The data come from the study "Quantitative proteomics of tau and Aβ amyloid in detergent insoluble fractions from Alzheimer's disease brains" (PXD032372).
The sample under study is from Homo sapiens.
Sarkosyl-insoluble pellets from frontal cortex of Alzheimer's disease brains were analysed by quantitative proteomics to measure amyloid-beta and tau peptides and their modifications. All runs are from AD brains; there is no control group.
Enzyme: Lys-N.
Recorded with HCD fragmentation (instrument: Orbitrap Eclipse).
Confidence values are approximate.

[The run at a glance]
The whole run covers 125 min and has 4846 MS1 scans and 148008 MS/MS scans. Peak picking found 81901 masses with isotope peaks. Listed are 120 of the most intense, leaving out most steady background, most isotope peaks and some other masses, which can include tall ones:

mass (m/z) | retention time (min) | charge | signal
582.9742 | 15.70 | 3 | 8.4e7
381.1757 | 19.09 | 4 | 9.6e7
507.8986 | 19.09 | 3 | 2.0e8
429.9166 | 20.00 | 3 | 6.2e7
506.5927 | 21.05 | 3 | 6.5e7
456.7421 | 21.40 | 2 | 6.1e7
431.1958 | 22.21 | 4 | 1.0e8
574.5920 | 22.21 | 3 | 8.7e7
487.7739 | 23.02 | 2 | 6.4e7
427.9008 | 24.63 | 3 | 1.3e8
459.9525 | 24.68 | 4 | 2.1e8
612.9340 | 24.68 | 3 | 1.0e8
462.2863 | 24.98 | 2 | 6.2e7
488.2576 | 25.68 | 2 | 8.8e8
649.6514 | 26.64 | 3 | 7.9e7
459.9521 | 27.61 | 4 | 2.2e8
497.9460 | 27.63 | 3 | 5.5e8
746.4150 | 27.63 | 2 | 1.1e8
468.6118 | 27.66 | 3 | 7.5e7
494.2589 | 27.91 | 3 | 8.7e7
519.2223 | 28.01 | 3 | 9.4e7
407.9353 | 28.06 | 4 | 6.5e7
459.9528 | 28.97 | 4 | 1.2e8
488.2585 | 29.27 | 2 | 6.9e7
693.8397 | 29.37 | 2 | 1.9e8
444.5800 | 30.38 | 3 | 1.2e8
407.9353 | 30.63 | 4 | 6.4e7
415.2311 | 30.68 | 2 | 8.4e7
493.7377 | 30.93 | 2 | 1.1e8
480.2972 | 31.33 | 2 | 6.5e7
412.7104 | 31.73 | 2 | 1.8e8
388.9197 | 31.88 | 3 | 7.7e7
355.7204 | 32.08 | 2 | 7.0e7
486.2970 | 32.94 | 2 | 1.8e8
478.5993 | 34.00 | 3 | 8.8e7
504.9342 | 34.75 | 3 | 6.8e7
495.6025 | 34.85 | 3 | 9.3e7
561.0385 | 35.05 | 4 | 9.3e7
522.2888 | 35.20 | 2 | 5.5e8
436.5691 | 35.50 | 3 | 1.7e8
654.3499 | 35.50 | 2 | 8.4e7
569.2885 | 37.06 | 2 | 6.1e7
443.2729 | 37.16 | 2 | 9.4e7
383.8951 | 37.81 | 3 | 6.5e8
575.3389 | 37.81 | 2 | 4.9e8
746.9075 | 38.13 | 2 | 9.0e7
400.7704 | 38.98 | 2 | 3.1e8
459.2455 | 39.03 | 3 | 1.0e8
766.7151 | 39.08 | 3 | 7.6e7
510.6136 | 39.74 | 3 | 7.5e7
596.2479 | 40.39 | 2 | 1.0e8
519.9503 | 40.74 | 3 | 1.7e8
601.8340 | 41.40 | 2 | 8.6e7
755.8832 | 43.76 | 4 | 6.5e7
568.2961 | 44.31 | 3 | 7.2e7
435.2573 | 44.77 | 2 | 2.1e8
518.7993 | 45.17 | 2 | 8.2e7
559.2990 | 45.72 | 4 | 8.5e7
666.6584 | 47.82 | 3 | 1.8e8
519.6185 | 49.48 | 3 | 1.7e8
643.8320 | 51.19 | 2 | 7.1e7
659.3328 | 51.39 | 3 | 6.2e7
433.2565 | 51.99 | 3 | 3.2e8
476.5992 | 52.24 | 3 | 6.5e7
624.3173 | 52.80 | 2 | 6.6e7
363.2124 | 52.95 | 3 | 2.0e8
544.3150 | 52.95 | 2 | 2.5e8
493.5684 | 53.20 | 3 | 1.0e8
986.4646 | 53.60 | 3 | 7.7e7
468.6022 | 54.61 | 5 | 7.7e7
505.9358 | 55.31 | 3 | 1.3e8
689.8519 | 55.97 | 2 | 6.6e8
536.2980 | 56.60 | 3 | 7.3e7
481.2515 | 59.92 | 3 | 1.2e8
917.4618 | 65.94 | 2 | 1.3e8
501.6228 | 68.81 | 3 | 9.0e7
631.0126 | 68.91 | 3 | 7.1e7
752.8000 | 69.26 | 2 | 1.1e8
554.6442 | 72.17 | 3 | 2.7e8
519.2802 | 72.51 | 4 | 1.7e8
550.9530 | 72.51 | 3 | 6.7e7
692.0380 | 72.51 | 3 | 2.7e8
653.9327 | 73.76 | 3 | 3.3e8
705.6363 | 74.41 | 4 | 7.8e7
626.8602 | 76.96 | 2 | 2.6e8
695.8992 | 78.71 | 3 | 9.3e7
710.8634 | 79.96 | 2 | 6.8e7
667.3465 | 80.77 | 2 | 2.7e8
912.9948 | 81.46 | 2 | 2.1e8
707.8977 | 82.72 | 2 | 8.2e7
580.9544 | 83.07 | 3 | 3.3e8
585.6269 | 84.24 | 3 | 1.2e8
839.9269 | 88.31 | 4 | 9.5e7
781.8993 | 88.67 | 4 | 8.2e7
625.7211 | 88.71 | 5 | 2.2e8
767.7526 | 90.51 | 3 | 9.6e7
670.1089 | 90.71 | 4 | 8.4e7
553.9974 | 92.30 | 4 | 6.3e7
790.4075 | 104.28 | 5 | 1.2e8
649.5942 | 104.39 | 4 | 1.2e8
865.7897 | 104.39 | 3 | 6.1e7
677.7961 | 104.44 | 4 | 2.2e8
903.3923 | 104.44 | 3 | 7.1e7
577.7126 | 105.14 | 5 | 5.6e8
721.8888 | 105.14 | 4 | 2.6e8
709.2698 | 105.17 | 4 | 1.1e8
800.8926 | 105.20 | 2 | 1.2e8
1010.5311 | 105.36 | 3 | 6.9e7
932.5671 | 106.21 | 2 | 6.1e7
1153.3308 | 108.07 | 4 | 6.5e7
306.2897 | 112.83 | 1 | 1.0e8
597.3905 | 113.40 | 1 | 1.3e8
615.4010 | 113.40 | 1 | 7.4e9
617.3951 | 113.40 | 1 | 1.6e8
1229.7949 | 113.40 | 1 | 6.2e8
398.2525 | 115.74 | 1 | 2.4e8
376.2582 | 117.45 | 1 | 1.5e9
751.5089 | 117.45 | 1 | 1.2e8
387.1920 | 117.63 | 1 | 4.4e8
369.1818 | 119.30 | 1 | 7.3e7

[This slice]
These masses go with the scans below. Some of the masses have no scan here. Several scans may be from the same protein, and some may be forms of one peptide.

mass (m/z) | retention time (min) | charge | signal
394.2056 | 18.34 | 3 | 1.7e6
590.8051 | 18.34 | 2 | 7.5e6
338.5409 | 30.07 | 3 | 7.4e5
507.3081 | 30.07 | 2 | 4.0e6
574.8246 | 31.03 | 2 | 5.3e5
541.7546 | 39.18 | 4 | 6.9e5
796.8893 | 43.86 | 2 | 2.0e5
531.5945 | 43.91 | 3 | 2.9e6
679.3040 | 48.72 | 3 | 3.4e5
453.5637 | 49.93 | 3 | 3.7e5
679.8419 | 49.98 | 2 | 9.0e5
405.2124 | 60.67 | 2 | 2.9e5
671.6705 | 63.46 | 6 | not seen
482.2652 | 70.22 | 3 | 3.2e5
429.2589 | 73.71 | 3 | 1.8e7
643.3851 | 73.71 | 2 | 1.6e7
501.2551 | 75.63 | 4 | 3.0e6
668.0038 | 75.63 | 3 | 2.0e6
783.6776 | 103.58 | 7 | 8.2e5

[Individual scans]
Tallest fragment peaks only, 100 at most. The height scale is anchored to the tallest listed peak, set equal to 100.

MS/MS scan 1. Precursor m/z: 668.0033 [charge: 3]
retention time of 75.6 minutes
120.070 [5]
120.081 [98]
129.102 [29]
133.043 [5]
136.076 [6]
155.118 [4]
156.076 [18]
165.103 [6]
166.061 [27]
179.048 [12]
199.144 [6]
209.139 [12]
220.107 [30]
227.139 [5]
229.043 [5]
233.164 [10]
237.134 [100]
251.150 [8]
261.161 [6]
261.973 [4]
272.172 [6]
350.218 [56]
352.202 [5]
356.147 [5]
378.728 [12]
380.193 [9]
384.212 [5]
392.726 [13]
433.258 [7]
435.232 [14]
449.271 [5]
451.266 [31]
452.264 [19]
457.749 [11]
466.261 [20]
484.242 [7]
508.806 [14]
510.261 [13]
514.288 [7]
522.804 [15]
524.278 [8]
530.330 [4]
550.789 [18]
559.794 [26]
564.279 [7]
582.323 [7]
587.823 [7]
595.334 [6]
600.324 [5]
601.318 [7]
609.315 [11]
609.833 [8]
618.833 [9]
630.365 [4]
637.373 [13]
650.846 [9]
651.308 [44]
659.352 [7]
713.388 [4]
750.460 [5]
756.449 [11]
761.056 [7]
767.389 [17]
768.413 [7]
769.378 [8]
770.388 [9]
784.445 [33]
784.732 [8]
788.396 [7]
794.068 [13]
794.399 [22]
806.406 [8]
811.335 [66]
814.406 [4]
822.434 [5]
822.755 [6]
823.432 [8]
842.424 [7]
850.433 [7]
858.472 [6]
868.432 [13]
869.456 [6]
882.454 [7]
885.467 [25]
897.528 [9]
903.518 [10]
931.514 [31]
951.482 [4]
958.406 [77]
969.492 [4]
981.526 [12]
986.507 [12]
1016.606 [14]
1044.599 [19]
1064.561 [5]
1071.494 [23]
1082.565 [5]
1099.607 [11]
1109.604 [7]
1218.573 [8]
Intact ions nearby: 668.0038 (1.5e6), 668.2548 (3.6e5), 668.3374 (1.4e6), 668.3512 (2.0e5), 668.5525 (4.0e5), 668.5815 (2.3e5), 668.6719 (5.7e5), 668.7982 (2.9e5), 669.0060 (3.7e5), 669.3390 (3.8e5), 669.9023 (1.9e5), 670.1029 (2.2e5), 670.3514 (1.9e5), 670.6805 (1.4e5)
Identified fragments: 120.081 [Imm-F], 958.406 [y7], 811.335 [y6], 651.308 [y5], 784.445 [b7], 931.514 [b8], 1071.494 [y8], 466.261 [b8^2], 1044.599 [b9], 522.804 [b9^2], 1016.606 [a9], 435.232 [y3], 637.373 [b6], 392.726 [b7^2], 756.449 [a7], 457.749 [b8-17^2], 903.518 [a8], 1218.573 [y9], 514.288 [b9-17^2], 564.279 [y4], 587.823 [b10-17^2], 136.076 [Imm-Y], 272.172 [y2], 133.043 [Imm-C(cam)], 384.212 [b7-17^2]
Interpretation: KRPPSAFFLFC[Carbamidomethyl]SEYRP
How sure: 0.99

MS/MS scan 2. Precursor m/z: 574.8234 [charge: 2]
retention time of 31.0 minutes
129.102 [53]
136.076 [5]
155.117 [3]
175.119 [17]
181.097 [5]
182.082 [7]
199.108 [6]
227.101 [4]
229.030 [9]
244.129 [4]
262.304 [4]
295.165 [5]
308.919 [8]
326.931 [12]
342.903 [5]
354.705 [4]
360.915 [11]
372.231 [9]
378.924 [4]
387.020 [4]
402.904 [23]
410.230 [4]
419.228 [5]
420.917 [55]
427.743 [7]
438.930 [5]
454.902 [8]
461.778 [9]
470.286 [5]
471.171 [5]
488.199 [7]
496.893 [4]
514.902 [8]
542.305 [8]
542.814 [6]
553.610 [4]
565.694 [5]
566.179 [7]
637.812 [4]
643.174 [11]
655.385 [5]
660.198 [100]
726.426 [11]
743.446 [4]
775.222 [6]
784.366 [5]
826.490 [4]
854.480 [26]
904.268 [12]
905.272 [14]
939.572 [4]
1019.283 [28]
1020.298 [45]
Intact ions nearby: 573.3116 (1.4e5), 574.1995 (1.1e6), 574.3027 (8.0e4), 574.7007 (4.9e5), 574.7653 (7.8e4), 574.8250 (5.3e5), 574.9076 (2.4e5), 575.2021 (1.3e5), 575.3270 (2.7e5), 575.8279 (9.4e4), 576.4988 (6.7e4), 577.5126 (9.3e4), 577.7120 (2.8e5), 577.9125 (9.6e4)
Identified fragments: 854.480 [b7], 726.426 [b6], 427.743 [b7^2], 182.082 [y1], 136.076 [Imm-Y], 295.165 [y2], 655.385 [b5], 419.228 [b7-17^2], 826.490 [a7], 354.705 [b6-18^2]
Interpretation: KRLQEAQLY
How sure: 0.75

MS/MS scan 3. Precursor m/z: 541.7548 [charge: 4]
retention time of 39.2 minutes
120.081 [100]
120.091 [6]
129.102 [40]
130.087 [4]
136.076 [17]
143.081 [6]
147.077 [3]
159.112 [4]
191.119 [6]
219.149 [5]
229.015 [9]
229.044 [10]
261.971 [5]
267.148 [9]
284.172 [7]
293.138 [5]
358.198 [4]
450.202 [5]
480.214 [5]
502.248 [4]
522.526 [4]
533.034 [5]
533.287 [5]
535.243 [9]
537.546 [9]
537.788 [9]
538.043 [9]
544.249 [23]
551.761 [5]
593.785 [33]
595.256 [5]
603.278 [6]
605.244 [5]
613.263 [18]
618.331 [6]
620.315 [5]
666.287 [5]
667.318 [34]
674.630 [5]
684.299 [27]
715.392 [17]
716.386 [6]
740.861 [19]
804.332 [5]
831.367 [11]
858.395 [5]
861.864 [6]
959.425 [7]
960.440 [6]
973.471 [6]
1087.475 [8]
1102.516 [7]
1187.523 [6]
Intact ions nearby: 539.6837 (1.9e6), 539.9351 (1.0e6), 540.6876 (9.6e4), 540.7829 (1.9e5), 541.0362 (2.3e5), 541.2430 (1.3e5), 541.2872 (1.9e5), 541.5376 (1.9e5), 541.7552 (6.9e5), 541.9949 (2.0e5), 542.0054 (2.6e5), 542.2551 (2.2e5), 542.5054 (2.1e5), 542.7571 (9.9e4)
Identified fragments: 120.081 [Imm-F], 129.102 [y1-18], 667.318 [y10^2], 593.785 [y9^2], 684.299 [b6], 544.249 [y8^2], 740.861 [y11^2], 613.263 [b5], 136.076 [Imm-Y], 831.367 [b7], 535.243 [y8-18^2], 267.148 [y2-17], 1087.475 [y8], 959.425 [y7], 284.172 [y2], 603.278 [b10^2], 960.440 [b8-18], 595.256 [b5-18], 450.202 [b4], 858.395 [y6], 666.287 [b6-18], 480.214 [y7^2], 130.087 [y1-17]
Interpretation: KM[Oxidation]SSYAFFVQTC[Carbamidomethyl]REEHK
How sure: 0.99

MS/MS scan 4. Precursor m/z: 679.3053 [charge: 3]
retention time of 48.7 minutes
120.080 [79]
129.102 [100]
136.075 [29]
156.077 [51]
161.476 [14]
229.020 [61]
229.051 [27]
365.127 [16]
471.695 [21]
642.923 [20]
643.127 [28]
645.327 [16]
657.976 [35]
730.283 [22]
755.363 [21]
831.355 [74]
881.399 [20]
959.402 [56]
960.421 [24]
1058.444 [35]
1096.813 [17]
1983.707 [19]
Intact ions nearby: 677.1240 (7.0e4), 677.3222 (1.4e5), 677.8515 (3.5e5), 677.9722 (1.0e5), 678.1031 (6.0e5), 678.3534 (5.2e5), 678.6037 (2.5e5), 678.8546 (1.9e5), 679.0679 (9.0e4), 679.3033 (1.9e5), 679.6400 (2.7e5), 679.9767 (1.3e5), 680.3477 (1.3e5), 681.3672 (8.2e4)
Relative to scan 3, the neutral mass is about 128.10 Da lighter. Recurring here: scan 3's b7. Moved by the same mass: that scan's y2 to 156.077 (y1 here), y6 to 730.283 (y5 here).
Identified fragments: 120.080 [Imm-F], 831.355 [b7], 959.402 [y7], 156.077 [y1], 657.976 [precursor-64^3], 136.075 [Imm-Y], 960.421 [b8-18], 730.283 [y5], 471.695 [y7-17^2]
Interpretation: KM[Oxidation]SSYAFFVQTC[Carbamidomethyl]REEH
How sure: 0.90

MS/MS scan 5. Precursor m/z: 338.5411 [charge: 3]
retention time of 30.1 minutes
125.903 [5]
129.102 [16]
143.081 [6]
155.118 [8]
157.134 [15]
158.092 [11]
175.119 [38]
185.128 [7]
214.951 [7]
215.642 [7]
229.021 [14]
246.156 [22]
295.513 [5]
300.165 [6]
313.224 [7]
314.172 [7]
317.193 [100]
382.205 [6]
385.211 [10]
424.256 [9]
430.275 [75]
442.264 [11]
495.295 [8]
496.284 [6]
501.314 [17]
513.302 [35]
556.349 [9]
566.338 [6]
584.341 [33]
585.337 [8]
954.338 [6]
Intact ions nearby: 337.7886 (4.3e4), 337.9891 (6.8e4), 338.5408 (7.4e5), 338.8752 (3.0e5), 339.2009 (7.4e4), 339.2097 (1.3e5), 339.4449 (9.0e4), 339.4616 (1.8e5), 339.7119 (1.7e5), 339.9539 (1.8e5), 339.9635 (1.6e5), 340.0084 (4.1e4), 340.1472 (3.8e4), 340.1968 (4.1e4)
Identified fragments: 317.193 [y3], 430.275 [y4], 175.119 [y1], 513.302 [b5], 584.341 [b6], 246.156 [y2], 501.314 [y5], 157.134 [internal-AI-28], 158.092 [y1-17], 442.264 [b4], 424.256 [b4-18], 495.295 [b5-18], 313.224 [b3], 314.172 [internal-AIE], 215.642 [y4^2], 185.128 [internal-AI], 300.165 [y3-17], 143.081 [internal-AA]
Interpretation: KAIEAALAAR
How sure: 0.99

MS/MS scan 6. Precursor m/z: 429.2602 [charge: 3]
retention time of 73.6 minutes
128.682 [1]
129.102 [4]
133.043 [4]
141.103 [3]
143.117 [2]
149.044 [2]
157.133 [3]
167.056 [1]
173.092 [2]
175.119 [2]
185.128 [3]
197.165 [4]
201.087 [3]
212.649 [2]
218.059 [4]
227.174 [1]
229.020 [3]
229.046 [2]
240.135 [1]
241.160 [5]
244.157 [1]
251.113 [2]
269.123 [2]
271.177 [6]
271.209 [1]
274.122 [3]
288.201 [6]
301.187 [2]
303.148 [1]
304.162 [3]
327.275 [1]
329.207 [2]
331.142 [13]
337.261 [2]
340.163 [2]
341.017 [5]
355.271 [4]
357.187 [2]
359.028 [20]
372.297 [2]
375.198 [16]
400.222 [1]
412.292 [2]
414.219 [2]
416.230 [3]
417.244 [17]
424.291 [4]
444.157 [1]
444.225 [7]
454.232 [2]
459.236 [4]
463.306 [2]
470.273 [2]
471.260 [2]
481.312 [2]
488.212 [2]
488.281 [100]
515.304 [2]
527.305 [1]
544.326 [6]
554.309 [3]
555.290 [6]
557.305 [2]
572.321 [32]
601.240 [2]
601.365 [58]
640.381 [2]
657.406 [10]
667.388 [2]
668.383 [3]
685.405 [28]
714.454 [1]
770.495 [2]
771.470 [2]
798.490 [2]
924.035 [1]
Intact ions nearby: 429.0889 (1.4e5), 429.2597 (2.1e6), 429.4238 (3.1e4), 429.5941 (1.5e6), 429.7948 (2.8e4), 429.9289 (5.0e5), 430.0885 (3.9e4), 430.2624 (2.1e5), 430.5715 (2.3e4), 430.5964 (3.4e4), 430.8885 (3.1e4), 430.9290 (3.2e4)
Identified fragments: 488.281 [y4], 601.365 [y5], 572.321 [b5], 685.405 [b6], 417.244 [y3], 331.142 [internal-LC[Carbamidomethyl]G], 657.406 [a6], 444.225 [internal-LLC[Carbamidomethyl]G], 555.290 [b5-17], 288.201 [y2], 544.326 [a5], 271.177 [y2-17], 355.271 [b3], 133.043 [Imm-C(cam)], 218.059 [internal-C[Carbamidomethyl]G], 185.128 [internal-LA], 201.087 [internal-AE], 668.383 [b6-17], 274.122 [internal-LC[Carbamidomethyl]], 157.133 [internal-LA-28], 554.309 [b5-18], 515.304 [b4], 470.273 [y4-18], 337.261 [b3-18], 771.470 [y7], 798.490 [b7], 357.187 [internal-AER], 173.092 [internal-AE-28], 770.495 [a7], 301.187 [y5^2], 667.388 [b6-18], 714.454 [y6], 327.275 [a3], 400.222 [y3-17], 227.174 [internal-LL]
Interpretation: KLLC[Carbamidomethyl]GLLAERL
How sure: 0.99

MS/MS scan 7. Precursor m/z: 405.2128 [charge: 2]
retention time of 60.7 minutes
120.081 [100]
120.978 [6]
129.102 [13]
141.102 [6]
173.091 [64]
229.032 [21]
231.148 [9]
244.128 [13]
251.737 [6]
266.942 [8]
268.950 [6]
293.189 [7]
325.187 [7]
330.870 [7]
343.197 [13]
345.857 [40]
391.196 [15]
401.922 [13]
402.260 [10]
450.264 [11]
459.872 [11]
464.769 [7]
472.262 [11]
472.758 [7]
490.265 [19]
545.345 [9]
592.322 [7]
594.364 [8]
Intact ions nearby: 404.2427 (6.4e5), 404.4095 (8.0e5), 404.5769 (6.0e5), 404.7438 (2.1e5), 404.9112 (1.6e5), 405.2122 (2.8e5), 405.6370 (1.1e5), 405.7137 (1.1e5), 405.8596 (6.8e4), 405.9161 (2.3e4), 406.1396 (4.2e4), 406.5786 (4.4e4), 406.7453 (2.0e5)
Identified fragments: 120.081 [Imm-F], 173.091 [y2], 490.265 [b5], 343.197 [b4], 244.128 [b3], 472.262 [b5-18], 325.187 [b4-18]
Interpretation: SVGVFFPG
How sure: 0.30
Also possible: KDVFLGM (0.20); KDVFFGP (0.15); KDFVPFG (0.15)
The fragments do not clearly separate these candidates.

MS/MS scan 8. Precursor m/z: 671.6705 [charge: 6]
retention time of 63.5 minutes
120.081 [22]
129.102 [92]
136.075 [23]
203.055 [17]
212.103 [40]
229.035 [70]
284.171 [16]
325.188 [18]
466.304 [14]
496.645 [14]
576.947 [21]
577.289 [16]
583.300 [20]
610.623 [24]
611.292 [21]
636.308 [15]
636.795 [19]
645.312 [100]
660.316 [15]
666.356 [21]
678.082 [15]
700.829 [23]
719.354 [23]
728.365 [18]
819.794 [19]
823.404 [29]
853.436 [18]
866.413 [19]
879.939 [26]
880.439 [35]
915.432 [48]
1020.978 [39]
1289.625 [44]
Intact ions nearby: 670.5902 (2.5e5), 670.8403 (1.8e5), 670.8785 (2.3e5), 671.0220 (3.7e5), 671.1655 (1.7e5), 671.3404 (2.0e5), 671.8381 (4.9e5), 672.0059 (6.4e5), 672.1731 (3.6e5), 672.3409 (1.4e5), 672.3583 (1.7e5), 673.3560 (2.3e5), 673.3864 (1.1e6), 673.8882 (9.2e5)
Identified fragments: 645.312 [y12^2], 129.102 [y1-18], 915.432 [b17^2], 1289.625 [y12], 212.103 [internal-PN], 1020.978 [b19^2], 880.439 [y16^2 isotope], 823.404 [y15^2], 879.939 [y16^2], 610.623 [b17^3], 136.075 [Imm-Y], 700.829 [y13-17^2], 719.354 [b14^2], 576.947 [b16^3], 636.795 [y12-17^2], 325.188 [internal-PNI], 728.365 [y6], 284.171 [y2], 636.308 [y12-18^2]
Interpretation: KEAIAEHAKDTGEGYQTPNIILDIQPGGNHVIEDSHK
How sure: 0.90

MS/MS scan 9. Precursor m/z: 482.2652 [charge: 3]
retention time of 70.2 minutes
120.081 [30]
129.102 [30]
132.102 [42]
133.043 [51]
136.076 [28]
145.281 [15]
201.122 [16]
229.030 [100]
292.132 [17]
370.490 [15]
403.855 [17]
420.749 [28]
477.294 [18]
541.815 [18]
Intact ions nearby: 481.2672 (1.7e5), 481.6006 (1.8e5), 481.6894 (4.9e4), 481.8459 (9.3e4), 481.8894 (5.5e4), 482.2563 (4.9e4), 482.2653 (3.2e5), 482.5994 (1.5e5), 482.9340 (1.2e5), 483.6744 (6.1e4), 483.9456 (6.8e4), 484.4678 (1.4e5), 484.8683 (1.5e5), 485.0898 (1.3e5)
Identified fragments: 133.043 [Imm-C(cam)], 132.102 [y1], 129.102 [b2^2], 420.749 [b8^2], 477.294 [b9^2], 541.815 [b10^2], 292.132 [y2]
Interpretation: KKLNGLADLEAC[Carbamidomethyl]I
How sure: 0.99

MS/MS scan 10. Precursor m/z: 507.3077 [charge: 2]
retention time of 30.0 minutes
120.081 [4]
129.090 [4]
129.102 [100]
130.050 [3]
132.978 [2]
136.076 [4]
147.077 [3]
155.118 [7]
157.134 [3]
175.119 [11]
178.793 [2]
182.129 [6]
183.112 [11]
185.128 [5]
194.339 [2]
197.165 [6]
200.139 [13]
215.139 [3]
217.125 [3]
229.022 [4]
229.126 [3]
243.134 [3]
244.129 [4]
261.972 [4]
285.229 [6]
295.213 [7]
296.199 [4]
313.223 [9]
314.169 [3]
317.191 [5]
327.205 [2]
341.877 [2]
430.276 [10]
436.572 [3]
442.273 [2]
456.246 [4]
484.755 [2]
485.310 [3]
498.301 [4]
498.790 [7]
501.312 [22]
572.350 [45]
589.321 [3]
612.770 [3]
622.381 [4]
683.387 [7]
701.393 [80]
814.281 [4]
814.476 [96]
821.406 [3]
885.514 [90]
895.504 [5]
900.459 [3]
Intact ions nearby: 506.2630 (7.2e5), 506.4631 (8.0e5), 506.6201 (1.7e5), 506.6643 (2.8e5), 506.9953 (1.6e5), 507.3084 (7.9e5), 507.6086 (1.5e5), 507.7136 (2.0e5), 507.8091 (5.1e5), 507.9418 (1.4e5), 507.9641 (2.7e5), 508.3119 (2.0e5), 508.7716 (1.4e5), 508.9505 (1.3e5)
The same neutral mass as scan 5, at another charge and at about the same time. Shared peaks include scan 5's b3, y1, y3, y4 and y5.
Identified fragments: 814.476 [y8], 885.514 [y9], 701.393 [y7], 572.350 [y6], 501.312 [y5], 200.139 [b2], 175.119 [y1], 183.112 [b2-17], 430.276 [y4], 313.223 [b3], 295.213 [b3-18], 498.790 [precursor-17^2], 683.387 [y7-18], 285.229 [a3], 182.129 [b2-18], 185.128 [internal-AI], 317.191 [y3], 296.199 [b3-17], 498.301 [precursor-18^2], 215.139 [internal-IE-28], 314.169 [internal-AIE], 157.134 [internal-AI-28], 229.126 [y2-17], 243.134 [internal-IE]
Interpretation: KAIEAALAAR
How sure: 0.99

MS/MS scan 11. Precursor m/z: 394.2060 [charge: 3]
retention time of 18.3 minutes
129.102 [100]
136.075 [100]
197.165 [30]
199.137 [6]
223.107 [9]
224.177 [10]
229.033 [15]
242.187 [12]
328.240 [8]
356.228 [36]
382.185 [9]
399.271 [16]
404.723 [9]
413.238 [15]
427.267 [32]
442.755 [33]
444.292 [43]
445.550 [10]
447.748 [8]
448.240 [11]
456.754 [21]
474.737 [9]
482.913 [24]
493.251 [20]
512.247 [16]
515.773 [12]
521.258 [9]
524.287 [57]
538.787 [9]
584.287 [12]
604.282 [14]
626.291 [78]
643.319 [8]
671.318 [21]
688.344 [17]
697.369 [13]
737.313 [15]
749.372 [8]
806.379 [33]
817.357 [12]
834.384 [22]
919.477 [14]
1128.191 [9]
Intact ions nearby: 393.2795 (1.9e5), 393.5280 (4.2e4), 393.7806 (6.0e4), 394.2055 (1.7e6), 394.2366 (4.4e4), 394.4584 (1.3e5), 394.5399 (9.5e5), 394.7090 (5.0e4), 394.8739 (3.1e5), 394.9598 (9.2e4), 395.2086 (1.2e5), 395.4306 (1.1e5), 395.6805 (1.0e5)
Identified fragments: 136.075 [Imm-Y], 626.291 [y5], 356.228 [b4], 427.267 [b5], 456.754 [b9^2], 512.247 [y4], 399.271 [a5], 413.238 [b8^2], 242.187 [b2], 448.240 [b9-17^2], 224.177 [b2-18], 404.723 [b8-17^2], 447.748 [b9-18^2]
Interpretation: KIGGAQNRSYS
How sure: 0.99

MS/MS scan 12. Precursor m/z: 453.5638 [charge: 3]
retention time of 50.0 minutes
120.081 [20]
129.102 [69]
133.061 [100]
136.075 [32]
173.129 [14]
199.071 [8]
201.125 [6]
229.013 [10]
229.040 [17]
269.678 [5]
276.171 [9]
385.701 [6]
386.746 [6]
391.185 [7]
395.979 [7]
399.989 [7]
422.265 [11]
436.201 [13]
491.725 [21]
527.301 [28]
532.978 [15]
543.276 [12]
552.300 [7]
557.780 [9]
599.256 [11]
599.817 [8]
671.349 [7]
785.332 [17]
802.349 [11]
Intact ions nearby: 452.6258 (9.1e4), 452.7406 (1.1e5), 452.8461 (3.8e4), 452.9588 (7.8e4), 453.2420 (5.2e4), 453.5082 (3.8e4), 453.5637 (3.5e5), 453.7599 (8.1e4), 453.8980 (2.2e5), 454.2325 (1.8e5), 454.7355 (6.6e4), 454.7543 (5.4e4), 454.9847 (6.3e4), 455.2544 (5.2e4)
Identified fragments: 133.061 [y1], 136.075 [Imm-Y], 491.725 [b8-18^2], 120.081 [Imm-F], 785.332 [b6], 173.129 [internal-SL-28], 436.201 [b3], 599.256 [b4], 276.171 [b2], 201.125 [internal-SL]
Interpretation: KFC[Carbamidomethyl]YADKSLLN
How sure: 0.99

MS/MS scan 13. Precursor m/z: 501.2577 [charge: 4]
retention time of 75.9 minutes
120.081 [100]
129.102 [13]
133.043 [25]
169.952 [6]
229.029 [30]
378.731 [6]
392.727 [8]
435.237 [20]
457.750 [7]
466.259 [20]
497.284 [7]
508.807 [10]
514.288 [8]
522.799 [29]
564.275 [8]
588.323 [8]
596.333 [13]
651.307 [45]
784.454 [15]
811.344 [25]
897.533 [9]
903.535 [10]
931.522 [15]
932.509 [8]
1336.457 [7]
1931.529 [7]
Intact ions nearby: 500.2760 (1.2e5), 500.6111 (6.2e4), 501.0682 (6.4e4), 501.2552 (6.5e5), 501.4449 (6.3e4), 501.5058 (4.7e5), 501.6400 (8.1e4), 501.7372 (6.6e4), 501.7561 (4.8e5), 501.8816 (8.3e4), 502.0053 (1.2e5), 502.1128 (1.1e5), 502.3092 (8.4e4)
Same neutral mass as scan 1, in a different charge state and at about the same time. Shared peaks include that scan's b7^2, b8, b8^2, b9^2, y3, y4, y5 and y6.
Identified fragments: 120.081 [Imm-F], 651.307 [y5], 522.799 [b9^2], 133.043 [Imm-C(cam)], 811.344 [y6], 435.237 [y3], 466.259 [b8^2], 931.522 [b8], 784.454 [b7], 596.333 [b10^2], 514.288 [b9-17^2], 564.275 [y4], 392.727 [b7^2], 457.750 [b8-17^2]
Interpretation: KRPPSAFFLFC[Carbamidomethyl]SEYRP
How sure: 0.90

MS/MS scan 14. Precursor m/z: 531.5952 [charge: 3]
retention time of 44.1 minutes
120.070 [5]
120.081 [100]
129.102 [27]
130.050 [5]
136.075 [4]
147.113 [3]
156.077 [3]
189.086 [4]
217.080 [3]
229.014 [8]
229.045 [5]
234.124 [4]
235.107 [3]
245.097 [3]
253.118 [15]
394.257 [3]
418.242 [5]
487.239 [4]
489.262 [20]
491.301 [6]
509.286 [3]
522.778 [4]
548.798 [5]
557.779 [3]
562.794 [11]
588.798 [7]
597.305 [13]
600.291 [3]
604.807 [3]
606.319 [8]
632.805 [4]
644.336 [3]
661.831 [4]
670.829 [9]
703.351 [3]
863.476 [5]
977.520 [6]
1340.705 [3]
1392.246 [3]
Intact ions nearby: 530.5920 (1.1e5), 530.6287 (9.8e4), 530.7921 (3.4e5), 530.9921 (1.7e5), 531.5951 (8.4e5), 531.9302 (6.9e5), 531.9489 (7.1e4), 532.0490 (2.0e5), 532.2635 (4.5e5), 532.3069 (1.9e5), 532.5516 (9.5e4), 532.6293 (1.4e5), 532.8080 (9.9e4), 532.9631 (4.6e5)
Identified fragments: 120.081 [Imm-F], 129.102 [b2^2], 489.262 [b9^2], 253.118 [y2], 597.305 [b11-18^2], 562.794 [b10^2], 670.829 [b12^2], 606.319 [b11^2], 977.520 [b9], 491.301 [b4], 863.476 [b8], 189.086 [internal-SE-28], 661.831 [b12-18^2], 217.080 [internal-SE], 394.257 [b3], 235.107 [y2-18]
Interpretation: KKHPDASVNFSEFS
How sure: 0.99

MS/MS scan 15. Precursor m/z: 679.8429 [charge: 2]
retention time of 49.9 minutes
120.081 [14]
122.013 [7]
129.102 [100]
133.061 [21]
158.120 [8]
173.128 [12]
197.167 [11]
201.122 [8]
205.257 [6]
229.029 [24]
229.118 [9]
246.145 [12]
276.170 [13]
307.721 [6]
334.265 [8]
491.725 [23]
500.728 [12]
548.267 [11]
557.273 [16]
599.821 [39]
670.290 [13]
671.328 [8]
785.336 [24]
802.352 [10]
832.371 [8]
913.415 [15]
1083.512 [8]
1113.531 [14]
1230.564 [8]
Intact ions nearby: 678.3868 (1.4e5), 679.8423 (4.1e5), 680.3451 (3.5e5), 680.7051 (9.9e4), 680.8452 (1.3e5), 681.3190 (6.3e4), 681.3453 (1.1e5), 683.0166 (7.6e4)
Same neutral mass as scan 12, in a different charge state and at about the same time. Shared peaks include scan 12's b2, b6 and y1.
Identified fragments: 785.336 [b6], 491.725 [b8-18^2], 133.061 [y1], 557.273 [b9^2], 913.415 [b7], 120.081 [Imm-F], 1113.531 [b9], 670.290 [b5], 276.170 [b2], 173.128 [internal-SL-28], 500.728 [b8^2], 246.145 [y2], 548.267 [b9-18^2], 229.118 [y2-17], 1230.564 [y10], 201.122 [internal-SL], 1083.512 [y9], 671.328 [precursor-17^2]
Interpretation: KFC[Carbamidomethyl]YADKSLLN
How sure: 0.99

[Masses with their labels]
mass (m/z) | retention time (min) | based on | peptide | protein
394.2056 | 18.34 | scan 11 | KIGGAQNRSYS | MIF
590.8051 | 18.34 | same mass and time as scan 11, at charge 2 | KIGGAQNRSYS | MIF
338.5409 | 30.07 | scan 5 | KAIEAALAAR | ALDH4A1
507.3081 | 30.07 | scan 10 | KAIEAALAAR | ALDH4A1
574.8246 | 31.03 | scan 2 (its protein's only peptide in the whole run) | KRLQEAQLY (uncertain) | TTC9C, if the peptide is right (rests on one peptide)
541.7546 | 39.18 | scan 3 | KM[Oxidation]SSYAFFVQTC[Carbamidomethyl]REEHK | HMGB1 (or a close relative)
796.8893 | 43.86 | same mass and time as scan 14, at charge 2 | KKHPDASVNFSEFS | HMGB1
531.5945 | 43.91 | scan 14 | KKHPDASVNFSEFS | HMGB1
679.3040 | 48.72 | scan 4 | KM[Oxidation]SSYAFFVQTC[Carbamidomethyl]REEH | HMGB1 (or a close relative)
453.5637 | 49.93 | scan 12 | KFC[Carbamidomethyl]YADKSLLN | ALDH4A1
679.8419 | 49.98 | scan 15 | KFC[Carbamidomethyl]YADKSLLN | ALDH4A1
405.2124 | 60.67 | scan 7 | SVGVFFPG (only a guess) | -
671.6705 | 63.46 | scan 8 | KEAIAEHAKDTGEGYQTPNIILDIQPGGNHVIEDSHK | PREPL
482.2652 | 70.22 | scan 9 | KKLNGLADLEAC[Carbamidomethyl]I | PREPL
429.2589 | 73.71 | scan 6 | KLLC[Carbamidomethyl]GLLAERL | MIF
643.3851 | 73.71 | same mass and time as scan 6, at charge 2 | KLLC[Carbamidomethyl]GLLAERL | MIF
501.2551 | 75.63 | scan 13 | KRPPSAFFLFC[Carbamidomethyl]SEYRP | HMGB1
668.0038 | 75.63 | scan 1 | KRPPSAFFLFC[Carbamidomethyl]SEYRP | HMGB1
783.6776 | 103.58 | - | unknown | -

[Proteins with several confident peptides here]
- Scans 1, 3, 4, 13 and 14: 4 peptides of High mobility group protein B1 (HMGB1, P09429). These scans cover residues 12-42 and 96-111 of its 215 residues. 2 of the peptides could also come from a close relative.
- Scans 5, 10, 12 and 15: 2 peptides of Delta-1-pyrroline-5-carboxylate dehydrogenase, mitochondrial (ALDH4A1, P30038). These scans cover residues 93-113 of its 563 residues.
- Scans 6 and 11: 2 peptides of Macrophage migration inhibitory factor (MIF, P14174). These scans cover residues 67-88 of its 115 residues.
- Scans 8 and 9: 2 peptides of Prolyl endopeptidase-like (PREPL, Q4J6C6). These scans cover residues 527-539 and 661-697 of its 727 residues.